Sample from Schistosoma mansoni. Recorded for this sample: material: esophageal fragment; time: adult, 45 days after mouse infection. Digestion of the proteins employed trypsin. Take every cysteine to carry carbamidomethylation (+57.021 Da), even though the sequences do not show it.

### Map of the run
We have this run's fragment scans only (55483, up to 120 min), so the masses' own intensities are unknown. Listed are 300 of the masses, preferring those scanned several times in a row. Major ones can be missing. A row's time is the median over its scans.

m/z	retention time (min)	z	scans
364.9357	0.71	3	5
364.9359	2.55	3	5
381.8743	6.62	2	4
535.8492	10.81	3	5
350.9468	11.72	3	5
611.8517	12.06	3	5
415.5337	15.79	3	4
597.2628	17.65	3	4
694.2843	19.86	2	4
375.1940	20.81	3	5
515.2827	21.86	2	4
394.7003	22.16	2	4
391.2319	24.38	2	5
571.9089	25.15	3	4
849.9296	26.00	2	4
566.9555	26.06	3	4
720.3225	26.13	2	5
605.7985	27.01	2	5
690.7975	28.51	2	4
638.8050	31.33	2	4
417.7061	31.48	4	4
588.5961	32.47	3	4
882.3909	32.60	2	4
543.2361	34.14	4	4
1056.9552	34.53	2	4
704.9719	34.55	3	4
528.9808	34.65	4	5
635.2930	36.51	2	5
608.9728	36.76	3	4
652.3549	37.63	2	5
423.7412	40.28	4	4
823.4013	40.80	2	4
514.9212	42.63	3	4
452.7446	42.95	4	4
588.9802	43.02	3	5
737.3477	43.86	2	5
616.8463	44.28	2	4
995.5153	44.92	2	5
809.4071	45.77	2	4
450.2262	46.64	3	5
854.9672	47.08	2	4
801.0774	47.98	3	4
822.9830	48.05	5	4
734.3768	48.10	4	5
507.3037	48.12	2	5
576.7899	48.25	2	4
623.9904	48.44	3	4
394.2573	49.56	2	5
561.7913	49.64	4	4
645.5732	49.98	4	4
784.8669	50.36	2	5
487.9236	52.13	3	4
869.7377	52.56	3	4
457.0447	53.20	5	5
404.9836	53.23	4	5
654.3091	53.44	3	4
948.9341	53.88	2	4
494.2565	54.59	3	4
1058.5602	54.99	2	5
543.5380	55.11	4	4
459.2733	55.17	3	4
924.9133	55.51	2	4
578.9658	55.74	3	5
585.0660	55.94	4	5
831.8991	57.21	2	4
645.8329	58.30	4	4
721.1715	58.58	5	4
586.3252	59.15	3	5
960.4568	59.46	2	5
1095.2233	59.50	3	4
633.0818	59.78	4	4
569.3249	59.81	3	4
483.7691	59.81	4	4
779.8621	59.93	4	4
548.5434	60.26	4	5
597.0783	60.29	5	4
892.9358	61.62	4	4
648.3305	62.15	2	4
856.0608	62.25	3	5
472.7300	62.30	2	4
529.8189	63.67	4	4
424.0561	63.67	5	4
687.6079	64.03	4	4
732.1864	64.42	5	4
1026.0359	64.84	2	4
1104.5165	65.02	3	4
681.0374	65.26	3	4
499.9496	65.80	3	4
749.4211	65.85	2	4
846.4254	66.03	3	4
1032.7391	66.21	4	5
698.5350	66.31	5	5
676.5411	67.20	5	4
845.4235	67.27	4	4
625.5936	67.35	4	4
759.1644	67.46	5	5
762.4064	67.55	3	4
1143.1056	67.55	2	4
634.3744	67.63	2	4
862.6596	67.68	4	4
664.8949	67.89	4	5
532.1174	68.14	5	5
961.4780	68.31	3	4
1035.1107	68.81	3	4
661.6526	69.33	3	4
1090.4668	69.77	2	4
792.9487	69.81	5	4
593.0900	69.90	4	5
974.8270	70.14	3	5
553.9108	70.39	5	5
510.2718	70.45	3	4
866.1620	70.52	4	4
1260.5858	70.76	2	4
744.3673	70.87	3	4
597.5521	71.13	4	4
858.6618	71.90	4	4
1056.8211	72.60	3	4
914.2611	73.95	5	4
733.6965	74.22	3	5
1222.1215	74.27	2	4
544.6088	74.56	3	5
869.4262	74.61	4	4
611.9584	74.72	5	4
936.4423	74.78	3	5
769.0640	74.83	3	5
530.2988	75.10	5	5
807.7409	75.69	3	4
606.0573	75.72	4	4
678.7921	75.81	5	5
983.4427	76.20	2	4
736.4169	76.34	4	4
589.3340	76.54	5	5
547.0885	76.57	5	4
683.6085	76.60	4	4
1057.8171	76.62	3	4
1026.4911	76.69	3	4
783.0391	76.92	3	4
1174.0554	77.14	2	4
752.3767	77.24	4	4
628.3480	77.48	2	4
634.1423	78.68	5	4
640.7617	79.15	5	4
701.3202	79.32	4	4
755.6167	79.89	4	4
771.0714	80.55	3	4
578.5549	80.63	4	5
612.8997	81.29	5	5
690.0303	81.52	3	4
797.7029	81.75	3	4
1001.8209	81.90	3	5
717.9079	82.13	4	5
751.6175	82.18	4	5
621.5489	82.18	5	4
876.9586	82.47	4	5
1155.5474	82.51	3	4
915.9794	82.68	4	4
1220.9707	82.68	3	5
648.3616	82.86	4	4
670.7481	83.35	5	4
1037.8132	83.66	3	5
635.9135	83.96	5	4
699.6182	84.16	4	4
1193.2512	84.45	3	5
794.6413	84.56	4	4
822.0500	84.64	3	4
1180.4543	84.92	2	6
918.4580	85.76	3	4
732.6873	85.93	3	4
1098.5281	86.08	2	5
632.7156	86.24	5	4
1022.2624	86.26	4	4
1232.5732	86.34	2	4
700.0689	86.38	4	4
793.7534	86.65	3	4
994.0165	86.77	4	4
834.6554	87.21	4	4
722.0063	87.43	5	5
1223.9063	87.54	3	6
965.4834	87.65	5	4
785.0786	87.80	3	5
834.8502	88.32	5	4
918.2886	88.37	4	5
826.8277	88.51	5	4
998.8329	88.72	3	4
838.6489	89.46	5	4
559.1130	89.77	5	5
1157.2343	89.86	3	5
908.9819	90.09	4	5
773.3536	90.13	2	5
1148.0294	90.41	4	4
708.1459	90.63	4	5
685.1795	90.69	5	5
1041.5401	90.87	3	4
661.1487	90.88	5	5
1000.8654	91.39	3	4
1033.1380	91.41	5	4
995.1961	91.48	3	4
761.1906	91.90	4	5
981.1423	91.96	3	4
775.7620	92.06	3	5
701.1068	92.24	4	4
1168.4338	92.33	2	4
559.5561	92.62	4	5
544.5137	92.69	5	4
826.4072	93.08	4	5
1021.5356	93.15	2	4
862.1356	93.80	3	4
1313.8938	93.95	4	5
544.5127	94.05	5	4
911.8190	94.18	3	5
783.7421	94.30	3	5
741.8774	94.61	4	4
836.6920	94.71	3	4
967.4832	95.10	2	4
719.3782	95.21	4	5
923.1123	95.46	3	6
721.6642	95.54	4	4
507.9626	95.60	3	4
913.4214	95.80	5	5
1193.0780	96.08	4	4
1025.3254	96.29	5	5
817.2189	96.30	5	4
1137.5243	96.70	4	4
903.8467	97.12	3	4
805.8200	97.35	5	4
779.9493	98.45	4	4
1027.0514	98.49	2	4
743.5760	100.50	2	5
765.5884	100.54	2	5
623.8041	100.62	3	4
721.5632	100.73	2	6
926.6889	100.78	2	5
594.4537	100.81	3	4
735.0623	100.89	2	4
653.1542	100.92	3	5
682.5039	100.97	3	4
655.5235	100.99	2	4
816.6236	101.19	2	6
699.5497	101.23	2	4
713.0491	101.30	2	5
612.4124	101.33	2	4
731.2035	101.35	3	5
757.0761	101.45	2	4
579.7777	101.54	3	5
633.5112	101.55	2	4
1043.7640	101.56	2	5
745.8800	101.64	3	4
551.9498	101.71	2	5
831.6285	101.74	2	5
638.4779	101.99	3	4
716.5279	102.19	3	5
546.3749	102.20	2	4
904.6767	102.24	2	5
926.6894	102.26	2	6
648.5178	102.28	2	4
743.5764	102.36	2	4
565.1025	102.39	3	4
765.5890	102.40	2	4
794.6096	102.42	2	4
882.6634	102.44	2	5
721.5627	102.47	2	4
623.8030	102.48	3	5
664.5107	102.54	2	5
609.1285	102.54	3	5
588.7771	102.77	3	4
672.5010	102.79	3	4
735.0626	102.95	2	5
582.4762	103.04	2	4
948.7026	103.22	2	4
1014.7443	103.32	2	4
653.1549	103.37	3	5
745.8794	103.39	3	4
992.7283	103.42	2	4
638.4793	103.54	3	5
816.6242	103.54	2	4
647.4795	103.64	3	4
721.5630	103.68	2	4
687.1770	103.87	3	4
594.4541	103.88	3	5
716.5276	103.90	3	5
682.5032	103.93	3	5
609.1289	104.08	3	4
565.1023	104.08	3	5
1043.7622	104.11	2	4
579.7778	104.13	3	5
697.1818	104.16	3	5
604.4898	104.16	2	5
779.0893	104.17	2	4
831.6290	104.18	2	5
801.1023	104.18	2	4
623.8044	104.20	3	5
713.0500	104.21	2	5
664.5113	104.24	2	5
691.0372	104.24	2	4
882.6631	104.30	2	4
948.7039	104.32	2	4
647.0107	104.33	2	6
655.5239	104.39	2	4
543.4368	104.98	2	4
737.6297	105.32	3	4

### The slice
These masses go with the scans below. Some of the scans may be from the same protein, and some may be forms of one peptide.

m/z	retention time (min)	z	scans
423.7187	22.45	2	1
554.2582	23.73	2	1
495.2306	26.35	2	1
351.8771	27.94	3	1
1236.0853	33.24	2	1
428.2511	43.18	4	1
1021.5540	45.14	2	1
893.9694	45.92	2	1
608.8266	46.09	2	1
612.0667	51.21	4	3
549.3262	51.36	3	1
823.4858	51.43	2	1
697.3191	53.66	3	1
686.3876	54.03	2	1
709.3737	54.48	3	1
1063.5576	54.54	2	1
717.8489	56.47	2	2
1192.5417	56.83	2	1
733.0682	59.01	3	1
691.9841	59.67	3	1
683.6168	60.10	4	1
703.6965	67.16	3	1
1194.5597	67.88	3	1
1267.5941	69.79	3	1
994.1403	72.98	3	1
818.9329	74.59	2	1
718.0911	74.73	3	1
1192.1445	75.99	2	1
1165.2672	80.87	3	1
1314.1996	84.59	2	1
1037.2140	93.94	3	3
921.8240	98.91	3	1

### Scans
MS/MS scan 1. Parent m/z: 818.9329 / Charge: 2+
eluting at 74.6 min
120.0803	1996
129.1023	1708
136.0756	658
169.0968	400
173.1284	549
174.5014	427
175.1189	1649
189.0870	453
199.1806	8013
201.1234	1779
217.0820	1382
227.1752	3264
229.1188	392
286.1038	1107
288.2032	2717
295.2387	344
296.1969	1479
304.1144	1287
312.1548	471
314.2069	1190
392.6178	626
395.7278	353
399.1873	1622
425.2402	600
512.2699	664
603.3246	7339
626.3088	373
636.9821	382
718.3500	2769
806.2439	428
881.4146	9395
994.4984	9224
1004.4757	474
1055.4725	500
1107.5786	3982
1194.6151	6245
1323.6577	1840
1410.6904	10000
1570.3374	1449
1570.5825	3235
Labelled peaks:
mz,ion
175.1189,y1+
288.2032,y2+
603.3246,y4+
718.3500,y5+
881.4146,y6+
994.4984,y7+
1107.5786,y8+
1194.6151,y9+
1323.6577,y10+
1410.6904,y11+
227.1752,b2+
314.2069,b3+
296.1969,b3-H2O+
425.2402,b4-H2O+
512.2699,b5-H2O+
199.1806,a2+
173.1284,int LS-CO
189.0870,int SE-CO
201.1234,int LS
217.0820,int SE
286.1038,int SES-H2O
304.1144,int SES
136.0756,Y immonium
Proposed peptides:
* LLSESLLYDWEIR	99%

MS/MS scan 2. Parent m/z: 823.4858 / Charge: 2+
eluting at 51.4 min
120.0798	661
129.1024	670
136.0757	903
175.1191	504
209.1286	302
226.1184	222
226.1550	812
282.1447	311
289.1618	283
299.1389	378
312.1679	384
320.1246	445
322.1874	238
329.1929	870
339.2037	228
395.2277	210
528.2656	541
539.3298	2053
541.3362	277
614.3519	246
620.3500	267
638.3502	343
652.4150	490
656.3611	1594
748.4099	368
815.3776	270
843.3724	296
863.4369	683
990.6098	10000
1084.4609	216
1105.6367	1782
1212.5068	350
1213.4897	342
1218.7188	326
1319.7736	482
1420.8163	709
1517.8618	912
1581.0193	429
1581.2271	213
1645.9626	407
Labelled peaks:
mz,ion
175.1191,y1+
329.1929,y3+
539.3298,y5+
652.4150,y6+
990.6098,y9+
1105.6367,y10+
1218.7188,y11+
1319.7736,y12+
1420.8163,y13+
1517.8618,y14+
226.1550,b2+
541.3362,b5+
656.3611,b6+
312.1679,y3-NH3+
209.1286,b2-NH3+
638.3502,b6-H2O+
1645.9626,p+
226.1184,int PQ
339.2037,int PQL
528.2656,int PTTID
Proposed peptides:
* KPTTIDPQLIPIPGR	99%

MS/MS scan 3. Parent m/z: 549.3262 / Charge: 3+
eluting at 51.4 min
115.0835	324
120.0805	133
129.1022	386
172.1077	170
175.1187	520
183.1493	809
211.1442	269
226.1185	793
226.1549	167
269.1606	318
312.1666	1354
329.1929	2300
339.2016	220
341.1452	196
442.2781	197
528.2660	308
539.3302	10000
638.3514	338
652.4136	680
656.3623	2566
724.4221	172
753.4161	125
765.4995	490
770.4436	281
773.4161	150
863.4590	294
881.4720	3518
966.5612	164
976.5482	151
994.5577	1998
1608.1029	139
The same neutral mass as scan 2, at another charge and at about the same time. Recurring here: scan 2's b2+, b6+, y1+, y3+, y5+ and y6+.
Labelled peaks:
mz,ion
175.1187,y1+
329.1929,y3+
442.2781,y4+
539.3302,y5+
652.4136,y6+
765.4995,y7+
226.1549,b2+
656.3623,b6+
753.4161,b7+
881.4720,b8+
994.5577,b9+
312.1666,y3-NH3+
638.3514,b6-H2O+
863.4590,b8-H2O+
976.5482,b9-H2O+
966.5612,a9+
183.1493,int IP-CO
211.1442,int IP
226.1185,int PQ
339.2016,int PQL
341.1452,int DPQ
528.2660,int PTTID
Proposed peptides:
* KPTTIDPQLIPIPGR	99%

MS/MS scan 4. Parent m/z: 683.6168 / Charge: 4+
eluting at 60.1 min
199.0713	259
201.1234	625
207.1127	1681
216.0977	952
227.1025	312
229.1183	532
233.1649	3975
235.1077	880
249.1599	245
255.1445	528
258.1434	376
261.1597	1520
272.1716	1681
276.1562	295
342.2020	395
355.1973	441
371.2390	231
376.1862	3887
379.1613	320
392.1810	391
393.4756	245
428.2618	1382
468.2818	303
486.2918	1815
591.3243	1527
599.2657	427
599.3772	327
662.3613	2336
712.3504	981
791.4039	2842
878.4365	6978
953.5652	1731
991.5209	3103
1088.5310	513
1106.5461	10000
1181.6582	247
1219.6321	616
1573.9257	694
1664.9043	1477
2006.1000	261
Labelled peaks:
mz,ion
276.1562,y2+
486.2918,y4+
599.3772,y5+
953.5652,y8+
1664.9043,y14+
2006.1000,y17+
235.1077,b2+
258.1434,y2-H2O+
468.2818,y4-H2O+
1219.6321,b21-H2O++
207.1127,a2+
Proposed peptides:
* YASQYIDLLPEKEDLPEKLPIEK	90%

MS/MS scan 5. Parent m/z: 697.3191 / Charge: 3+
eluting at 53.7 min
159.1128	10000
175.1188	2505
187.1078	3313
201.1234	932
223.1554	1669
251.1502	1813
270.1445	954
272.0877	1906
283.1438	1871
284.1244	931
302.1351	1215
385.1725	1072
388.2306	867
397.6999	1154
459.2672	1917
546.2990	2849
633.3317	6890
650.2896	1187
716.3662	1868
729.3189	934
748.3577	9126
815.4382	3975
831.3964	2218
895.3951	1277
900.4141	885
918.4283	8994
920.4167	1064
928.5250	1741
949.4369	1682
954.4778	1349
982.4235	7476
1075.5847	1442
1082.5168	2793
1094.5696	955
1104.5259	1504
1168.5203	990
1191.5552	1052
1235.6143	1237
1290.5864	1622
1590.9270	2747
Labelled peaks:
mz,ion
175.1188,y1+
459.2672,y4+
546.2990,y5+
633.3317,y6+
748.3577,y7+
895.3951,y8+
982.4235,y9+
1168.5203,y11+
187.1078,b2+
302.1351,b3+
831.3964,y8-CH4SO+
918.4283,y9-CH4SO+
1104.5259,y11-CH4SO+
1290.5864,y13-CH4SO+
284.1244,b3-H2O+
159.1128,a2+
201.1234,int SL
Proposed peptides:
* SVDSSLFADSVSM[Oxidation]DSSGNLR	99%

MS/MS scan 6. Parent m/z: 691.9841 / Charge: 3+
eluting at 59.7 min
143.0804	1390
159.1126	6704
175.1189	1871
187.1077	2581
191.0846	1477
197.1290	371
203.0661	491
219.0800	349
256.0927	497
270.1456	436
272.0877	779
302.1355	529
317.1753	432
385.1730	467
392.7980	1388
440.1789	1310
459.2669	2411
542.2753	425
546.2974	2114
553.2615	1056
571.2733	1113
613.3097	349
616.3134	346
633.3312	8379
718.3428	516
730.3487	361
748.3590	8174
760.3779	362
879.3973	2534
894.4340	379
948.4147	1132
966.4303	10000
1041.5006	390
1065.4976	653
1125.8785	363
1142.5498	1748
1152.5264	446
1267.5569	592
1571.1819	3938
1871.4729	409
Against scan 5, this peptide measures about 16.01 Da lighter. Recurring here: scan 5's b2+, b3+, y1+, y4+, y5+, y6+ and y7+. Shifted by that mass: that scan's y8+ to 879.3973, y9+ to 966.4303, y11+ to 1152.5264.
Labelled peaks:
mz,ion
175.1189,y1+
459.2669,y4+
546.2974,y5+
633.3312,y6+
748.3590,y7+
879.3973,y8+
966.4303,y9+
1065.4976,y10+
1152.5264,y11+
1267.5569,y12+
187.1077,b2+
302.1355,b3+
730.3487,y7-H2O+
948.4147,y9-H2O+
571.2733,b6-H2O+
718.3428,b7-H2O+
159.1126,a2+
191.0846,int SM-CO
203.0661,int DS
219.0800,int SM
Proposed peptides:
* SVDSSLFADSVSMDSSGNLR	99%

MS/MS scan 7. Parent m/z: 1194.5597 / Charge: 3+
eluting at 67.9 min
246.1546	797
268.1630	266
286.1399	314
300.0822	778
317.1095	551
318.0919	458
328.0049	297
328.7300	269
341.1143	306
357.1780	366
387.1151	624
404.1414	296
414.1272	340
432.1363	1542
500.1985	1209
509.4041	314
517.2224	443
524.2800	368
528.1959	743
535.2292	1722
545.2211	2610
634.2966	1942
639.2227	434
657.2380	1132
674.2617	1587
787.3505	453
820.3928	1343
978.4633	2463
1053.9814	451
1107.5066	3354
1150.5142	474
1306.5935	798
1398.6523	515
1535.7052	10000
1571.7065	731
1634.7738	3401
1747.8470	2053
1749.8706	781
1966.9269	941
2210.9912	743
Labelled peaks:
mz,ion
246.1546,y2+
535.2292,y4+
634.2966,y5+
820.3928,y7+
978.4633,y9+
1107.5066,y10+
1535.7052,y14+
1634.7738,y15+
1747.8470,y16+
318.0919,b3+
432.1363,b4+
545.2211,b5+
674.2617,b6+
787.3505,b7+
517.2224,y4-H2O+
300.0822,b3-H2O+
414.1272,b4-H2O+
528.1959,b5-NH3+
657.2380,b6-NH3+
404.1414,a4+
286.1399,int IDG
317.1095,int SDN
357.1780,int NIE
Proposed peptides:
* DSDNIEIAIDGLDNEGYLVGNEKESASVVCEAR	90%

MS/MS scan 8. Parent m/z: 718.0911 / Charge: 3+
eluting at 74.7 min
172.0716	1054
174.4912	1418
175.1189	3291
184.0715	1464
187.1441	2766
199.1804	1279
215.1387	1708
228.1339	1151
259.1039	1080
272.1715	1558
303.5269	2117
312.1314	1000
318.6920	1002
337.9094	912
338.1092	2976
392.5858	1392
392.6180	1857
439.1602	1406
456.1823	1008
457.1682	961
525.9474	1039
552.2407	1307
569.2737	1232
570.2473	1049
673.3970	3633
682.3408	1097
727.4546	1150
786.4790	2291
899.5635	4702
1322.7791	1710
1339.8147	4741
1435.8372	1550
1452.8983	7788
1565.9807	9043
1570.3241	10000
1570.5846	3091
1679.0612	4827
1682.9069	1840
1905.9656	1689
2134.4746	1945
Labelled peaks:
mz,ion
175.1189,y1+
673.3970,y7+
786.4790,y8+
899.5635,y9+
1339.8147,y13+
1452.8983,y14+
1565.9807,y15+
1679.0612,y16+
259.1039,b4+
1322.7791,y13-NH3+
184.0715,b3-H2O+
456.1823,b6-H2O+
457.1682,b6-NH3+
570.2473,b7-NH3+
172.0716,int GN
187.1441,int TL-CO
215.1387,int TL
228.1339,int NL
Proposed peptides:
* GSGGNTLIIGNLRLLSAGLIGR	90%

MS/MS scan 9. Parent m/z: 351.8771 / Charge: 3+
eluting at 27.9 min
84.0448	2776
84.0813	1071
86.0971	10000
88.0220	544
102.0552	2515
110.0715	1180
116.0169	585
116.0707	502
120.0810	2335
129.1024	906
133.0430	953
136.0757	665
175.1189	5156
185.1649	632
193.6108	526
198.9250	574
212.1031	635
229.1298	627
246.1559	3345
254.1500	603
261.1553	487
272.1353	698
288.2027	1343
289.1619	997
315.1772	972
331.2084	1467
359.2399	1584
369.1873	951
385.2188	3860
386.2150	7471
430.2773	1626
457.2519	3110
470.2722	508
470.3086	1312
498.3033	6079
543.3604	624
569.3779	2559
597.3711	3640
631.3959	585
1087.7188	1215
Labelled peaks:
mz,ion
175.1189,y1+
289.1619,y2+
386.2150,y3+
193.6108,y3++
457.2519,y4+
229.1298,y4++
385.2188,b3+
498.3033,b4+
597.3711,b5+
272.1353,y2-NH3+
369.1873,y3-NH3+
470.3086,a4+
569.3779,a5+
212.1031,int PN
86.0971,L/I immonium
Proposed peptides:
* LRDLVAPNR	99%

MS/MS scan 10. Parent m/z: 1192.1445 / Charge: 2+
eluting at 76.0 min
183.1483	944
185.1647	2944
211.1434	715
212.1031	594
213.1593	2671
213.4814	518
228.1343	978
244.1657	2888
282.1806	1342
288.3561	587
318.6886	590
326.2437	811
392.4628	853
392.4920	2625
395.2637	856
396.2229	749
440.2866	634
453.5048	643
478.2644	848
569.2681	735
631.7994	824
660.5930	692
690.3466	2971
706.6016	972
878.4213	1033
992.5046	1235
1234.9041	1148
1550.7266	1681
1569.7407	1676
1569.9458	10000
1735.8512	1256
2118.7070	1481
Labelled peaks:
mz,ion
244.1657,y2+
478.2644,y4+
690.3466,y6+
878.4213,y8+
213.1593,b2+
326.2437,b3+
440.2866,b4+
185.1647,a2+
282.1806,int PLA
395.2637,int PLAI
396.2229,int NPLA
Proposed peptides:
* VIINPLAIDSNELLTSPDSFPK	90%

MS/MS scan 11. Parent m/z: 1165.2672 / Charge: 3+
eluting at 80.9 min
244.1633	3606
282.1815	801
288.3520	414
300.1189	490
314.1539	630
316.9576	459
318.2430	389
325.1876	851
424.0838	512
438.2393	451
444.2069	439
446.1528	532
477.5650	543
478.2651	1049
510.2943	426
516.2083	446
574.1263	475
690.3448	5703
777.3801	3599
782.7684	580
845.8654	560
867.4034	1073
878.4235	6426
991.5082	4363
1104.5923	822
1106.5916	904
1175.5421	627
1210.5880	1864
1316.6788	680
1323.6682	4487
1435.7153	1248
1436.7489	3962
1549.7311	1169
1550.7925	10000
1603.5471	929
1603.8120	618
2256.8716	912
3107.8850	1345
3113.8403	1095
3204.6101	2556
Relative to scan 10, this peptide measures about 1110.51 Da heavier. Recurring here: that scan's y2+, y4+, y6+ and y8+. Moved by the same mass: scan 10's b2+ to 1323.6682 (b11+ here), b3+ to 1436.7489 (b12+ here), b4+ to 1550.7925 (b13+ here).
Labelled peaks:
mz,ion
244.1633,y2+
478.2651,y4+
690.3448,y6+
777.3801,y7+
878.4235,y8+
991.5082,y9+
1104.5923,y10+
1549.7311,y14+
867.4034,b7+
1210.5880,b10+
1323.6682,b11+
1436.7489,b12+
1550.7925,b13+
314.1539,b3-H2O+
282.1815,int PLA
300.1189,int SPD
325.1876,int INP
444.2069,int SNEL
446.1528,int DSNE
510.2943,int PLAID
Proposed peptides:
* MSIYESRPFVIINPLAIDSNELLTSPDSFPK	90%

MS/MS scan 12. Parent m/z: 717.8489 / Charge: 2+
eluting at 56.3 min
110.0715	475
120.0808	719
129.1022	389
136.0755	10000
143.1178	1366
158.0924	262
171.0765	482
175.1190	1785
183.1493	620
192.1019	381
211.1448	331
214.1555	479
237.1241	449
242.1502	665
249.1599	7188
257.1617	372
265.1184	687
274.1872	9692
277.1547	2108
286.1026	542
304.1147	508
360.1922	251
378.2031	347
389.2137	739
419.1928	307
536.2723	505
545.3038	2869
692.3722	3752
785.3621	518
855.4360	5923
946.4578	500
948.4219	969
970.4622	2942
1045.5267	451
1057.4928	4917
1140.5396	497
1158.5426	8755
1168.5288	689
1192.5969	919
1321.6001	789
Labelled peaks:
mz,ion
175.1190,y1+
274.1872,y2+
389.2137,y3+
545.3038,y5+
692.3722,y6+
855.4360,y7+
970.4622,y8+
1057.4928,y9+
1158.5426,y10+
1321.6001,y11+
277.1547,b2+
378.2031,b3+
158.0924,y1-NH3+
257.1617,y2-NH3+
1140.5396,y10-H2O+
360.1922,b3-H2O+
249.1599,a2+
237.1241,int YT-CO
265.1184,int YT
286.1026,int TSD-H2O
304.1147,int TSD
419.1928,int FGVD
120.0808,F immonium
136.0755,Y immonium
Proposed peptides:
* LYTSDYFGVDVR	99%

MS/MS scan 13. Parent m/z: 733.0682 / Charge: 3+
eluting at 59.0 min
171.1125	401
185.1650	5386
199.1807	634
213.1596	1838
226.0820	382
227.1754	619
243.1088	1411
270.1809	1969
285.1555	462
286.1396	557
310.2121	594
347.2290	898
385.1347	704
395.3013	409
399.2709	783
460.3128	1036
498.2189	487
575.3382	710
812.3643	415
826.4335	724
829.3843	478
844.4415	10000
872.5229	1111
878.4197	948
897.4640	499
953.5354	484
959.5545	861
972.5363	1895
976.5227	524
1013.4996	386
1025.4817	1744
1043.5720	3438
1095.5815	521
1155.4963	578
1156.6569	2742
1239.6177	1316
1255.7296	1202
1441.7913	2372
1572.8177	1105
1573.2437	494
Labelled peaks:
mz,ion
347.2290,y3+
460.3128,y4+
575.3382,y5+
844.4415,y8+
972.5363,y9+
1043.5720,y10+
1156.6569,y11+
1255.7296,y12+
1441.7913,y14+
1572.8177,y15+
213.1596,b2+
270.1809,b3+
826.4335,y8-H2O+
185.1650,a2+
171.1125,int GL
243.1088,int NQ
285.1555,int GLN
286.1396,int GEV
385.1347,int PGDD
498.2189,int PGDDI
Proposed peptides:
* IVGLNQMGEVIAKPGDDISLK	99%

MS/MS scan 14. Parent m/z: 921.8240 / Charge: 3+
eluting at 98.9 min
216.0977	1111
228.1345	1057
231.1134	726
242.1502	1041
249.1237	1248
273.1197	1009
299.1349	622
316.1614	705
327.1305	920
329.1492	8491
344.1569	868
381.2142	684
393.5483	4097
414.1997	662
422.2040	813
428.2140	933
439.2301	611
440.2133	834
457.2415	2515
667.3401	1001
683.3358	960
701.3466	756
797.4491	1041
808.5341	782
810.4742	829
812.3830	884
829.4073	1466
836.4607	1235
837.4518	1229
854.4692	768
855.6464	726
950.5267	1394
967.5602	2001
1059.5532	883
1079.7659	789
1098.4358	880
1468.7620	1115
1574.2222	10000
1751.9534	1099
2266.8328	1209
Labelled peaks:
mz,ion
329.1492,y2+
216.0977,b2+
273.1197,b3+
344.1569,b4+
457.2415,b5+
797.4491,b8+
854.4692,b9+
967.5602,b10+
327.1305,b4-NH3+
439.2301,b5-H2O+
440.2133,b5-NH3+
667.3401,b7-NH3+
836.4607,b9-H2O+
837.4518,b9-NH3+
950.5267,b10-NH3+
316.1614,a4+
228.1345,int IN
242.1502,int IQ
414.1997,int ADQV
428.2140,int LADQ
Proposed peptides:
* TNGALINLGILADQVIQESNKLEFY	90%

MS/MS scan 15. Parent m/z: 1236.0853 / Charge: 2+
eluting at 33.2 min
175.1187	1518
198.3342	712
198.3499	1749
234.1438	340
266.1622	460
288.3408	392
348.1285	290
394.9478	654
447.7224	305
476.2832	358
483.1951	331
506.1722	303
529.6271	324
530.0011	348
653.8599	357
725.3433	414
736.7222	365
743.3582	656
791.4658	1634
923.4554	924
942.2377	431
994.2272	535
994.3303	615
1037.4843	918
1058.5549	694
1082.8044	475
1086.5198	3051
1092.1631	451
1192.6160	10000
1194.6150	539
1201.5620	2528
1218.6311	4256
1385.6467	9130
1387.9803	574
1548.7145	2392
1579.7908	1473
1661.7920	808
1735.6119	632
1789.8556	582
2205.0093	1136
Labelled peaks:
mz,ion
175.1187,y1+
1201.5620,y11+
1385.6467,y13+
1548.7145,y14+
1661.7920,y15+
1789.8556,y16+
266.1622,b2+
923.4554,b8+
1086.5198,b9+
Proposed peptides:
* HKETGEQIYPSPPNTCAGVETR	90%

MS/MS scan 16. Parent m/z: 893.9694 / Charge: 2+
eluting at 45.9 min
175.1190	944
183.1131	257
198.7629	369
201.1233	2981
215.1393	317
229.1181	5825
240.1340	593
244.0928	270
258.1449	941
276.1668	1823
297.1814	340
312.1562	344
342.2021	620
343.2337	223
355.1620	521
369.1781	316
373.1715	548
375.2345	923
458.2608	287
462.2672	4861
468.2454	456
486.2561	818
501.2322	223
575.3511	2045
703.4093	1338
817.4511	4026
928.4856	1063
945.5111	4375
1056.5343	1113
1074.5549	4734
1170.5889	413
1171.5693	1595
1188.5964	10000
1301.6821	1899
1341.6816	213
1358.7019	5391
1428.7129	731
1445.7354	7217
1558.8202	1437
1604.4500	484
Labelled peaks:
mz,ion
175.1190,y1+
276.1668,y2+
375.2345,y3+
462.2672,y4+
575.3511,y5+
703.4093,y6+
817.4511,y7+
945.5111,y8+
1074.5549,y9+
1188.5964,y10+
1301.6821,y11+
1358.7019,y12+
1445.7354,y13+
1558.8202,y14+
229.1181,b2+
342.2021,b3+
486.2561,b5+
928.4856,y8-NH3+
1056.5343,y9-H2O+
1170.5889,y10-H2O+
1171.5693,y10-NH3+
1341.6816,y12-NH3+
1428.7129,y13-NH3+
468.2454,b5-H2O+
201.1233,a2+
458.2608,a5+
240.1340,int ISG-H2O
244.0928,int NE
258.1449,int ISG
Proposed peptides:
* VEISGLNEQNQISVTR	99%

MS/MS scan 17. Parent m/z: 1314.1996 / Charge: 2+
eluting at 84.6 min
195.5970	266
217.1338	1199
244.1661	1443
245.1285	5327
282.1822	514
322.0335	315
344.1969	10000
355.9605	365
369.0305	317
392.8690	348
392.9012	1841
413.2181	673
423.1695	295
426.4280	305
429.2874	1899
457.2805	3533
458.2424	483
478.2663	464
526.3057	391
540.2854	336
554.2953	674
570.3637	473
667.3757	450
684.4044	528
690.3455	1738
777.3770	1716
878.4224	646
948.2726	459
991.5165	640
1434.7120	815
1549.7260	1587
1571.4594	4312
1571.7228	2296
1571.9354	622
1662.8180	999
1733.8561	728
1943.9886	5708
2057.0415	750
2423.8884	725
Compared with scan 10, the neutral mass is about 244.11 Da heavier. Recurring here: scan 10's y2+, y4+, y6+ and y8+. Moved by the same mass: scan 10's b2+ to 457.2805 (b4+ here), b3+ to 570.3637 (b5+ here), b4+ to 684.4044 (b6+ here).
Labelled peaks:
mz,ion
244.1661,y2+
478.2663,y4+
690.3455,y6+
777.3770,y7+
878.4224,y8+
991.5165,y9+
1434.7120,y13+
1549.7260,y14+
1662.8180,y15+
1733.8561,y16+
1943.9886,y18+
245.1285,b2+
344.1969,b3+
457.2805,b4+
570.3637,b5+
684.4044,b6+
667.3757,b6-NH3+
217.1338,a2+
429.2874,a4+
282.1822,int PLA
Proposed peptides:
* PFVIINPLAIDSNELLTSPDSFPK	99%

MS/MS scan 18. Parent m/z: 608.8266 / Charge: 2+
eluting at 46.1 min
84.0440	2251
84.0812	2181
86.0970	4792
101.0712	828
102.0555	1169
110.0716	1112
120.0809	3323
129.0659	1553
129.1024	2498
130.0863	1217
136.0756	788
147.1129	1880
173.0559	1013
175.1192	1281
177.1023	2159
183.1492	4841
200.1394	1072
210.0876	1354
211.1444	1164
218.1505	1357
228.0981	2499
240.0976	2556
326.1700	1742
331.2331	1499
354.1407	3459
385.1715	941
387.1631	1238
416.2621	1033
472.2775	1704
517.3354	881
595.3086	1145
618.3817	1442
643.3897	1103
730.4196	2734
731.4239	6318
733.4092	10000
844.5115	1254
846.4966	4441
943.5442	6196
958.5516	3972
Labelled peaks:
mz,ion
147.1129,y1+
218.1505,y2+
331.2331,y3+
517.3354,y5+
618.3817,y6+
733.4092,y7+
846.4966,y8+
943.5442,y9+
472.2775,y9++
173.0559,b2+
129.1024,y1-H2O+
130.0863,y1-NH3+
200.1394,y2-H2O+
326.1700,int PID
84.0812,K-NH3 immonium
86.0970,L/I immonium
Proposed peptides:
* DGTPIDTSVLAK	99%

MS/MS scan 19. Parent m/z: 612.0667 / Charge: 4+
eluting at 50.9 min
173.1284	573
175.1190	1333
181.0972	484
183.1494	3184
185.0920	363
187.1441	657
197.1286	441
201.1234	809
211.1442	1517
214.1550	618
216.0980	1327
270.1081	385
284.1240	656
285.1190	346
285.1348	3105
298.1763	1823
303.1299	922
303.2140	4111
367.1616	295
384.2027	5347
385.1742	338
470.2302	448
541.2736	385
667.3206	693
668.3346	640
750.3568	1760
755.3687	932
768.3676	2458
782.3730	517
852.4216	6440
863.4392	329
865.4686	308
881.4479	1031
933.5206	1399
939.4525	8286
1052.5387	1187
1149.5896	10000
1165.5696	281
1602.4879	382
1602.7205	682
Labelled peaks:
mz,ion
175.1190,y1+
303.2140,y2+
668.3346,y5+
755.3687,y6+
852.4216,y7+
939.4525,y8+
470.2302,y8++
1052.5387,y9+
1149.5896,y10+
285.1348,b2+
384.2027,b3+
667.3206,b6+
768.3676,b7+
881.4479,b8+
750.3568,b7-H2O+
863.4392,b8-H2O+
1165.5696,b11-H2O+
173.1284,int IS-CO
183.1494,int IP-CO
185.0920,int SP
197.1286,int VP
201.1234,int IS
211.1442,int IP
216.0980,int SQ
284.1240,int PGE
285.1190,int SSQ-H2O
298.1763,int PIS
303.1299,int SSQ
385.1742,int PGET
Proposed peptides:
* FHVPGETISSQIPISPSYSDKR	99%

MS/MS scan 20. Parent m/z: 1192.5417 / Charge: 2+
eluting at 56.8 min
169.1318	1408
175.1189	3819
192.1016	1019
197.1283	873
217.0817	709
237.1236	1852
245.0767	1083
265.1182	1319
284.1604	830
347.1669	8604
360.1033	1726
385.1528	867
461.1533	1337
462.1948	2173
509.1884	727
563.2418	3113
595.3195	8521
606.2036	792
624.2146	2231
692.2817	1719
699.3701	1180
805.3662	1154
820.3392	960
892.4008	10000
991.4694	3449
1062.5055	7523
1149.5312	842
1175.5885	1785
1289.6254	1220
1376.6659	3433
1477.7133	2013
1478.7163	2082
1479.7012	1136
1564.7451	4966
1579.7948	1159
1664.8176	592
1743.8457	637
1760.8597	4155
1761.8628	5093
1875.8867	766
Labelled peaks:
mz,ion
175.1189,y1+
347.1669,y3+
462.1948,y4+
563.2418,y5+
692.2817,y6+
805.3662,y7+
892.4008,y8+
991.4694,y9+
1062.5055,y10+
1175.5885,y11+
1289.6254,y12+
1376.6659,y13+
1477.7133,y14+
1564.7451,y15+
1760.8597,y17+
1875.8867,y18+
265.1182,b2+
509.1884,b4+
624.2146,b5+
820.3392,b7+
1743.8457,y17-NH3+
606.2036,b5-H2O+
237.1236,a2+
169.1318,int PV-CO
197.1283,int PV
217.0817,int TD
245.0767,int DE
284.1604,int PVS
360.1033,int DED
461.1533,int TDED
1478.7163,y14+ M+1
1761.8628,y17+ M+1
Proposed peptides:
* YTDEDPVSTSNIAVSLETN[Deamidated]GDR	99%

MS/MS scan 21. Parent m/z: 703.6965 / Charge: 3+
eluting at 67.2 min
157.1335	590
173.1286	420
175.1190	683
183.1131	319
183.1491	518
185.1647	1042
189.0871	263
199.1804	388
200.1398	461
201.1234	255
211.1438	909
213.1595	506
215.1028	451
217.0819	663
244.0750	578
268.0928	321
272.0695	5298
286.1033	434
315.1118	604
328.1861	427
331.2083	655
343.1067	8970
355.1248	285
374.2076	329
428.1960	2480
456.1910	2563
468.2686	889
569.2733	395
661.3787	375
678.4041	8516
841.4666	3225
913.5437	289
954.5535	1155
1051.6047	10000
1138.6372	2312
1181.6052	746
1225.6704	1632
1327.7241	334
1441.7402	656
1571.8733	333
Labelled peaks:
mz,ion
175.1190,y1+
331.2083,y3+
468.2686,y4+
678.4041,y6+
841.4666,y7+
954.5535,y8+
1051.6047,y9+
1138.6372,y10+
1225.6704,y11+
1441.7402,y13+
272.0695,b2+
343.1067,b3+
456.1910,b4+
569.2733,b5+
661.3787,y6-NH3+
244.0750,a2+
315.1118,a3+
428.1960,a4+
183.1491,int PL-CO
185.1647,int IV-CO
189.0871,int TS
211.1438,int PL
213.1595,int IV
215.1028,int VD
217.0819,int DT
328.1861,int IVD
374.2076,int PLY
Proposed peptides:
* CQ[Ammonia-loss]AIIVDTSSPLYPIHGVR	75%

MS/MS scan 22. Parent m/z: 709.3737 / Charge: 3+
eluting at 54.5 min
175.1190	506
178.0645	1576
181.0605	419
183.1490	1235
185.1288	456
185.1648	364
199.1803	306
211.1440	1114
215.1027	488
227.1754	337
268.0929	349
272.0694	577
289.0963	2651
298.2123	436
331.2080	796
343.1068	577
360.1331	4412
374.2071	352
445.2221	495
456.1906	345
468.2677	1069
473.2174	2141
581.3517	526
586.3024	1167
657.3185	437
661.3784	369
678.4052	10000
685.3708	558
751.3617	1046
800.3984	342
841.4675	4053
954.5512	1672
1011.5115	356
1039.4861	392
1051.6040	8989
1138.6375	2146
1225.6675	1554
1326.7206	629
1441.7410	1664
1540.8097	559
Labelled peaks:
mz,ion
175.1190,y1+
331.2080,y3+
468.2677,y4+
581.3517,y5+
678.4052,y6+
841.4675,y7+
954.5512,y8+
1051.6040,y9+
1138.6375,y10+
1225.6675,y11+
1326.7206,y12+
1441.7410,y13+
1540.8097,y14+
289.0963,b2+
360.1331,b3+
473.2174,b4+
586.3024,b5+
685.3708,b6+
800.3984,b7+
661.3784,y6-NH3+
272.0694,b2-NH3+
343.1068,b3-NH3+
456.1906,b4-NH3+
445.2221,a4+
183.1490,int PL-CO
185.1288,int AI
199.1803,int II-CO
211.1440,int PL
215.1027,int VD
227.1754,int II
298.2123,int AII
374.2071,int PLY
Proposed peptides:
* CQAIIVDTSSPLYPIHGVR	99%

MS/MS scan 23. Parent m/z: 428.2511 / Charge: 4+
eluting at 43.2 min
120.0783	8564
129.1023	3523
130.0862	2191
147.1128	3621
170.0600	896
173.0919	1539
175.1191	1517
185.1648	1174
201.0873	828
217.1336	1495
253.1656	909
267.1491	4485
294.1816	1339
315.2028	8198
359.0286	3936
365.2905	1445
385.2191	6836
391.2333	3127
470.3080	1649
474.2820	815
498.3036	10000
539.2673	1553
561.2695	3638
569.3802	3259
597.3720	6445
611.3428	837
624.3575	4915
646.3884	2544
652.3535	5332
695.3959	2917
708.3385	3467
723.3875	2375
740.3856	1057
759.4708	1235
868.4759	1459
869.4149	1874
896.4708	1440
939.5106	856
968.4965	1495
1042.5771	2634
Compared with scan 9, the neutral mass is about 656.37 Da heavier. Recurring here: scan 9's b3+, b4+ and b5+. Shifted by that mass: scan 9's y3+ to 1042.5771 (y9+ here).
Labelled peaks:
mz,ion
147.1128,y1+
294.1816,y2+
391.2333,y3+
1042.5771,y9+
385.2191,b3+
498.3036,b4+
597.3720,b5+
129.1023,y1-H2O+
130.0862,y1-NH3+
253.1656,b2-NH3+
470.3080,a4+
569.3802,a5+
539.2673,int PNRGN
652.3535,int PNRGNL
Proposed peptides:
* LRDLVAPNRGNLPFK	99%
Looks chimeric with: AEIVEEHLWR, 3+, precursor 427.89. Ions: y1+ 175.1191, b2+ 201.0873, y3+ 474.2820, y4+ 611.3428, y5+ 740.3856, y7+ 968.4965

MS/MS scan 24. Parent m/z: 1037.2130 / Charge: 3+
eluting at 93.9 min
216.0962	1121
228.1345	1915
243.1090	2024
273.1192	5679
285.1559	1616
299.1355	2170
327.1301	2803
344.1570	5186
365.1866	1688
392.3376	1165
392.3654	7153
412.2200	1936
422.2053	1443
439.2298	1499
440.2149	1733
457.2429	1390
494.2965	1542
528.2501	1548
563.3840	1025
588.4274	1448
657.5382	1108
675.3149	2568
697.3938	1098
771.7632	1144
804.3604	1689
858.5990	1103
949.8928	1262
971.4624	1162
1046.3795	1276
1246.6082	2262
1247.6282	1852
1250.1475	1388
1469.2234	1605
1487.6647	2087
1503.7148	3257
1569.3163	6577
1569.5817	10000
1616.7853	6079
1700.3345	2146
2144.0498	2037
Against scan 14, this peptide measures about 346.17 Da heavier. The peaks in common include that scan's b2+, b3+, b4+ and b5+. Moved by the same mass: scan 14's y2+ to 675.3149 (y5+ here).
Labelled peaks:
mz,ion
365.1866,y3+
528.2501,y4+
675.3149,y5+
804.3604,y6+
1246.6082,y10+
1503.7148,y12+
1616.7853,y13+
216.0962,b2+
273.1192,b3+
344.1570,b4+
457.2429,b5+
971.4624,y16-NH3++
327.1301,b4-NH3+
439.2298,b5-H2O+
440.2149,b5-NH3+
228.1345,int IN
243.1090,int NGA
285.1559,int NLG
Proposed peptides:
* TNGALINLGILADQVIQESNKLEFYSMK	90%

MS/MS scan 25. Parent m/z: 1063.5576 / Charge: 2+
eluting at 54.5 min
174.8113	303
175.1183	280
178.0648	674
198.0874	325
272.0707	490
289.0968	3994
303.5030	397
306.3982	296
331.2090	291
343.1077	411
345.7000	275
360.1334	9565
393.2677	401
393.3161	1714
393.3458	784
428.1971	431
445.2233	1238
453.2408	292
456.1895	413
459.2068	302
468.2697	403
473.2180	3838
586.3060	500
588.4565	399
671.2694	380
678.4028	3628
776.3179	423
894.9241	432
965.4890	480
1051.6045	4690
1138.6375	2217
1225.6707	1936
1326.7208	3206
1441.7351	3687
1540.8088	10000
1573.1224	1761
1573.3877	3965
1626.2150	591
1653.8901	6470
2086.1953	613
The same neutral mass as scan 22, at another charge and at about the same time. Recurring here: scan 22's y4+, y6+, y9+, y10+, y11+, y12+, y13+ and y14+.
Labelled peaks:
mz,ion
175.1183,y1+
331.2090,y3+
468.2697,y4+
678.4028,y6+
1051.6045,y9+
1138.6375,y10+
1225.6707,y11+
1326.7208,y12+
1441.7351,y13+
1540.8088,y14+
1653.8901,y15+
289.0968,b2+
360.1334,b3+
473.2180,b4+
586.3060,b5+
272.0707,b2-NH3+
343.1077,b3-NH3+
456.1895,b4-NH3+
445.2233,a4+
Proposed peptides:
* CQAIIVDTSSPLYPIHGVR	99%

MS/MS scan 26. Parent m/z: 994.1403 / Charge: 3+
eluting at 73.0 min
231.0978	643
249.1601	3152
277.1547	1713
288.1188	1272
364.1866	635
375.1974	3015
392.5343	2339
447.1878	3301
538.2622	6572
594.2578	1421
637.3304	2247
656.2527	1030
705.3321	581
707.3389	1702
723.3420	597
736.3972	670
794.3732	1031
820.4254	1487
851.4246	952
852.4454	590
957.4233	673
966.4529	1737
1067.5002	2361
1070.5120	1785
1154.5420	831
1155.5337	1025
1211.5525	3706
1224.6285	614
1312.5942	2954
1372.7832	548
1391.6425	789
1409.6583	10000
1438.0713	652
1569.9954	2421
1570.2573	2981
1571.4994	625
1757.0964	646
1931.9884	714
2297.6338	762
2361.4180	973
Labelled peaks:
mz,ion
375.1974,y4+
538.2622,y5+
637.3304,y6+
736.3972,y7+
851.4246,y8+
966.4529,y9+
1067.5002,y10+
1154.5420,y11+
1211.5525,y12+
1312.5942,y13+
1409.6583,y14+
705.3321,y14++
277.1547,b2+
364.1866,b3+
1070.5120,b9+
1391.6425,y14-H2O+
249.1601,a2+
231.0978,int ET
288.1188,int TGE
447.1878,int PSFD
594.2578,int PSFDF
707.3389,int PSFDFI
Proposed peptides:
* IYSPSFDFIITGETPTGSTDDVVYGGNK	99%

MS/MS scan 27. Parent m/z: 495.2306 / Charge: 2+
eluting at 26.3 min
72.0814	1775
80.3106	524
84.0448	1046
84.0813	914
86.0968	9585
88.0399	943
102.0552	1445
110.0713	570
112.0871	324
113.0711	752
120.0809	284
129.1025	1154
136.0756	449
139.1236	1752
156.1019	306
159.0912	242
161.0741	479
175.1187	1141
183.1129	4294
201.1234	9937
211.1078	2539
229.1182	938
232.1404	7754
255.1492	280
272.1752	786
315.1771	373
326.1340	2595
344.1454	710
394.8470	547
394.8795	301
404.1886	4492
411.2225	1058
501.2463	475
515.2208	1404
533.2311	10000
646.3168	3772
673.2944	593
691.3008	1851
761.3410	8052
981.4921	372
Labelled peaks:
mz,ion
175.1187,y1+
232.1404,y2+
404.1886,y4+
533.2311,y5+
646.3168,y6+
761.3410,y7+
229.1182,b2+
344.1454,b3+
515.2208,y5-H2O+
211.1078,b2-H2O+
326.1340,b3-H2O+
102.0552,a1+
201.1234,a2+
72.0814,V immonium
84.0448,E-H2O immonium
86.0968,L/I immonium
88.0399,D immonium
112.0871,R-NH3 immonium
Proposed peptides:
* EVDIEGDGR	99%

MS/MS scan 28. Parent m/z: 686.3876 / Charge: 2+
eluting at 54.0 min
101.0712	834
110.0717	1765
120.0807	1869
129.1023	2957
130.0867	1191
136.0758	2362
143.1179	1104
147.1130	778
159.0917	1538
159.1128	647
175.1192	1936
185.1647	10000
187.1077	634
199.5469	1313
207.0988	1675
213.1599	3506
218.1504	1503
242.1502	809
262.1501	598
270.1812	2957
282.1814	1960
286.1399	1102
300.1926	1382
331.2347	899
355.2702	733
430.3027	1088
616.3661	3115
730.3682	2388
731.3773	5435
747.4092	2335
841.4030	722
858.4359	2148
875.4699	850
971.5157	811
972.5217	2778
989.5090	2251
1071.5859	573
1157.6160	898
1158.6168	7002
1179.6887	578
Relative to scan 13, this peptide measures about 825.42 Da lighter. The peaks in common include scan 13's b2+ and b3+. Shifted by that mass: that scan's y9+ to 147.1130 (y1+ here), y10+ to 218.1504 (y2+ here), y11+ to 331.2347 (y3+ here), y12+ to 430.3027 (y4+ here), y14+ to 616.3661 (y6+ here).
Labelled peaks:
mz,ion
147.1130,y1+
218.1504,y2+
331.2347,y3+
430.3027,y4+
616.3661,y6+
747.4092,y7+
875.4699,y8+
989.5090,y9+
213.1599,b2+
270.1812,b3+
129.1023,y1-H2O+
130.0867,y1-NH3+
858.4359,y8-NH3+
185.1647,a2+
286.1399,int GEV
101.0712,Q immonium
Proposed peptides:
* IVGLNQMGEVIAK	99%

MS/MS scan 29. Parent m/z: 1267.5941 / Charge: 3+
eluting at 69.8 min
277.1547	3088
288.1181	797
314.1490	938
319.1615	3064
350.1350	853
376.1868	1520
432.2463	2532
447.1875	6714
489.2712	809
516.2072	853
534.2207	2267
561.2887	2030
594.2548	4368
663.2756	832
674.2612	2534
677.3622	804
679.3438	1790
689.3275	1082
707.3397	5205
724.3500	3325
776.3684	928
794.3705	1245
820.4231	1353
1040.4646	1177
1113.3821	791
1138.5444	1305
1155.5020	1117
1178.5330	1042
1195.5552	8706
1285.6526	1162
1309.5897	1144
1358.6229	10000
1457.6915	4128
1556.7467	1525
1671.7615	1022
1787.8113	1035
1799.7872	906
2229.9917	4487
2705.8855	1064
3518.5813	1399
Against scan 26, the neutral mass is about 820.36 Da heavier. Recurring here: scan 26's b2+. Shifted by that mass: scan 26's y4+ to 1195.5552 (y11+ here), y5+ to 1358.6229 (y12+ here), y6+ to 1457.6915 (y13+ here), y7+ to 1556.7467 (y14+ here), y14+ to 2229.9917 (y21+ here).
Labelled peaks:
mz,ion
319.1615,y3+
432.2463,y4+
561.2887,y5+
724.3500,y6+
1138.5444,y10+
1195.5552,y11+
1358.6229,y12+
1457.6915,y13+
1556.7467,y14+
2229.9917,y21+
1309.5897,y25++
277.1547,b2+
1178.5330,y11-NH3+
288.1181,int TGE
350.1350,int SFD
376.1868,int DFI
447.1875,int PSFD
489.2712,int DFII
594.2548,int PSFDF
707.3397,int PSFDFI
Proposed peptides:
* IYSPSFDFIITGETPTGSTDDVVYGGNKDYEIDGK	90%

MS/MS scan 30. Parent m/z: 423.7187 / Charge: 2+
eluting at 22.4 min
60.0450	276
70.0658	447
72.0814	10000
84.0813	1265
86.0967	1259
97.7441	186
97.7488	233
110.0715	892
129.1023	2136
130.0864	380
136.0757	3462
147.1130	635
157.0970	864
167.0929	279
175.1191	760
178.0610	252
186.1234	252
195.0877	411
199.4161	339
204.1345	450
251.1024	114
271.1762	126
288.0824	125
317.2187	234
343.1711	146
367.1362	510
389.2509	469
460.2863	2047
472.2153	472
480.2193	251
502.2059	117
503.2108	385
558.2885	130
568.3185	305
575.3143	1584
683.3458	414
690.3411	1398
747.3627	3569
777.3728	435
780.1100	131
Labelled peaks:
mz,ion
175.1191,y1+
389.2509,y3+
460.2863,y4+
575.3143,y5+
690.3411,y6+
747.3627,y7+
157.0970,b2+
271.1762,y2-NH3+
558.2885,y5-NH3+
129.1023,a2+
288.0824,int GDD
72.0814,V immonium
86.0967,L/I immonium
Proposed peptides:
* VGDDATLR	99%

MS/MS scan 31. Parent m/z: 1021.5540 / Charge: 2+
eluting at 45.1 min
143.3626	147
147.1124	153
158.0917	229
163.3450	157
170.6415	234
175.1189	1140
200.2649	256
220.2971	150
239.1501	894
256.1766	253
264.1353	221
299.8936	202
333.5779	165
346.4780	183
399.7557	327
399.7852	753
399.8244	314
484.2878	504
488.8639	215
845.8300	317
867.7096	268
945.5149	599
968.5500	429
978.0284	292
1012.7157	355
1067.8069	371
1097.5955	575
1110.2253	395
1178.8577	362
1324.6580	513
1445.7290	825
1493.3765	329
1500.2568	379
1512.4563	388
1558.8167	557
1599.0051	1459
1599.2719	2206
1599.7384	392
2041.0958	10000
Relative to scan 16, the neutral mass is about 255.17 Da heavier. The peaks in common include that scan's y1+, y8+, y13+ and y14+. Moved by the same mass: that scan's b2+ to 484.2878 (b4+ here).
Labelled peaks:
mz,ion
175.1189,y1+
945.5149,y8+
1445.7290,y13+
1558.8167,y14+
256.1766,b2+
484.2878,b4+
968.5500,b9+
1097.5955,b10+
158.0917,y1-NH3+
239.1501,b2-NH3+
Proposed peptides:
* VRVEISGLNEQNQISVTR	90%

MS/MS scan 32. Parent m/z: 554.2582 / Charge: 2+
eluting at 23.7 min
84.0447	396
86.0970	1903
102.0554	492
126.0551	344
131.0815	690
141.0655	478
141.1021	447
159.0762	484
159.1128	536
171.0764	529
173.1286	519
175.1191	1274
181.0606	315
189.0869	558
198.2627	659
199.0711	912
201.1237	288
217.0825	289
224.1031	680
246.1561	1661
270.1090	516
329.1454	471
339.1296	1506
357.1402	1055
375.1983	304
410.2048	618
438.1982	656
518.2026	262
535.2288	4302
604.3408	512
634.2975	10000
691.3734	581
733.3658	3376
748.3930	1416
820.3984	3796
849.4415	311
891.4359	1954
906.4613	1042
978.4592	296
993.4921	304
Compared with scan 7, the neutral mass is about 2474.16 Da lighter. The peaks in common include that scan's y2+, y4+, y5+, y7+ and y9+.
Labelled peaks:
mz,ion
175.1191,y1+
246.1561,y2+
375.1983,y3+
535.2288,y4+
634.2975,y5+
733.3658,y6+
820.3984,y7+
891.4359,y8+
978.4592,y9+
217.0825,b2+
518.2026,y4-NH3+
199.0711,b2-H2O+
270.1090,b3-H2O+
357.1402,b4-H2O+
102.0554,a1+
189.0869,a2+
131.0815,int SA-CO
141.0655,int SA-H2O
159.0762,int SA
84.0447,E-H2O immonium
Proposed peptides:
* ESASVVCEAR	99%

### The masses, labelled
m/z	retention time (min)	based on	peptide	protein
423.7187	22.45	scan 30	VGDDATLR	Basement membrane-specific heparan sulfate proteoglycan core protein (A0A5K4F322)
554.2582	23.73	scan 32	ESASVVCEAR	Basement membrane-specific heparan sulfate proteoglycan core protein (A0A5K4F322)
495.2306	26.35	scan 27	EVDIEGDGR	Basement membrane-specific heparan sulfate proteoglycan core protein (A0A5K4F322)
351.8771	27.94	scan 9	LRDLVAPNR	Basement membrane-specific heparan sulfate proteoglycan core protein (A0A5K4F322)
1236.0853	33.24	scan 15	HKETGEQIYPSPPNTCAGVETR	Basement membrane-specific heparan sulfate proteoglycan core protein (A0A5K4F322)
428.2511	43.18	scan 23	LRDLVAPNRGNLPFK	Basement membrane-specific heparan sulfate proteoglycan core protein (A0A5K4F322)
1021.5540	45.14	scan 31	VRVEISGLNEQNQISVTR	Basement membrane-specific heparan sulfate proteoglycan core protein (A0A5K4F322)
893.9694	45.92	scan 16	VEISGLNEQNQISVTR	Basement membrane-specific heparan sulfate proteoglycan core protein (A0A5K4F322)
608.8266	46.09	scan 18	DGTPIDTSVLAK	Basement membrane-specific heparan sulfate proteoglycan core protein (A0A5K4F322)
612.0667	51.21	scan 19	FHVPGETISSQIPISPSYSDKR	Basement membrane-specific heparan sulfate proteoglycan core protein (A0A5K4F322)
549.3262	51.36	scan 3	KPTTIDPQLIPIPGR	Basement membrane-specific heparan sulfate proteoglycan core protein (A0A5K4F322)
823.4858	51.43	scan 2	KPTTIDPQLIPIPGR	Basement membrane-specific heparan sulfate proteoglycan core protein (A0A5K4F322)
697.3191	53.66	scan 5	SVDSSLFADSVSM[Oxidation]DSSGNLR	Basement membrane-specific heparan sulfate proteoglycan core protein (A0A5K4F322)
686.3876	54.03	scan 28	IVGLNQMGEVIAK	Basement membrane-specific heparan sulfate proteoglycan core protein (A0A5K4F322)
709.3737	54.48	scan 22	CQAIIVDTSSPLYPIHGVR	Basement membrane-specific heparan sulfate proteoglycan core protein (A0A5K4F322)
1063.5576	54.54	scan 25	CQAIIVDTSSPLYPIHGVR	Basement membrane-specific heparan sulfate proteoglycan core protein (A0A5K4F322)
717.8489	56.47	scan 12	LYTSDYFGVDVR	Basement membrane-specific heparan sulfate proteoglycan core protein (A0A5K4F322)
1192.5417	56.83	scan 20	YTDEDPVSTSNIAVSLETN[Deamidated]GDR	Basement membrane-specific heparan sulfate proteoglycan core protein (A0A5K4F322)
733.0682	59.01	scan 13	IVGLNQMGEVIAKPGDDISLK	Basement membrane-specific heparan sulfate proteoglycan core protein (A0A5K4F322)
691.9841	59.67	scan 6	SVDSSLFADSVSMDSSGNLR	Basement membrane-specific heparan sulfate proteoglycan core protein (A0A5K4F322)
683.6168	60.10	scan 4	YASQYIDLLPEKEDLPEKLPIEK	Basement membrane-specific heparan sulfate proteoglycan core protein (A0A5K4F322)
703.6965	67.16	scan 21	CQ[Ammonia-loss]AIIVDTSSPLYPIHGVR (uncertain)	Basement membrane-specific heparan sulfate proteoglycan core protein (A0A5K4F322), if the peptide is right
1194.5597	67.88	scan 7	DSDNIEIAIDGLDNEGYLVGNEKESASVVCEAR	Basement membrane-specific heparan sulfate proteoglycan core protein (A0A5K4F322)
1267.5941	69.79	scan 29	IYSPSFDFIITGETPTGSTDDVVYGGNKDYEIDGK	Basement membrane-specific heparan sulfate proteoglycan core protein (A0A5K4F322)
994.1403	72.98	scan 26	IYSPSFDFIITGETPTGSTDDVVYGGNK	Basement membrane-specific heparan sulfate proteoglycan core protein (A0A5K4F322)
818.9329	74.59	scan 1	LLSESLLYDWEIR	Basement membrane-specific heparan sulfate proteoglycan core protein (A0A5K4F322)
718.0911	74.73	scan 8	GSGGNTLIIGNLRLLSAGLIGR	Basement membrane-specific heparan sulfate proteoglycan core protein (A0A5K4F322)
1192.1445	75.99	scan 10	VIINPLAIDSNELLTSPDSFPK	Basement membrane-specific heparan sulfate proteoglycan core protein (A0A5K4F322)
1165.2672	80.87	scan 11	MSIYESRPFVIINPLAIDSNELLTSPDSFPK	Basement membrane-specific heparan sulfate proteoglycan core protein (A0A5K4F322)
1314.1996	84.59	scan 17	PFVIINPLAIDSNELLTSPDSFPK	Basement membrane-specific heparan sulfate proteoglycan core protein (A0A5K4F322)
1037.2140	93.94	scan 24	TNGALINLGILADQVIQESNKLEFYSMK	Basement membrane-specific heparan sulfate proteoglycan core protein (A0A5K4F322)
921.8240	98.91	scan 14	TNGALINLGILADQVIQESNKLEFY	Basement membrane-specific heparan sulfate proteoglycan core protein (A0A5K4F322)

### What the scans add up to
- Scans 1, 2, 3, 4, 5, 6, 7, 8, 9, 10, 11, 12, 13, 14, 15, 16, 17, 18, 19, 20, 22, 23, 24, 25, 26, 27, 28, 29, 30, 31 and 32: 28 peptides of Basement membrane-specific heparan sulfate proteoglycan core protein (A0A5K4F322). These scans cover residues 3599-3629, 3681-3692, 3699-3720, 3745-3779, 3810-3831, 3893-3915, 3948-3960, 4054-4074, 4152-4218, 4225-4246, 4300-4347, 4379-4413, 4436-4447, 4515-4542 and 4579-4587 of its 6807 residues. Scan 21 may belong here too.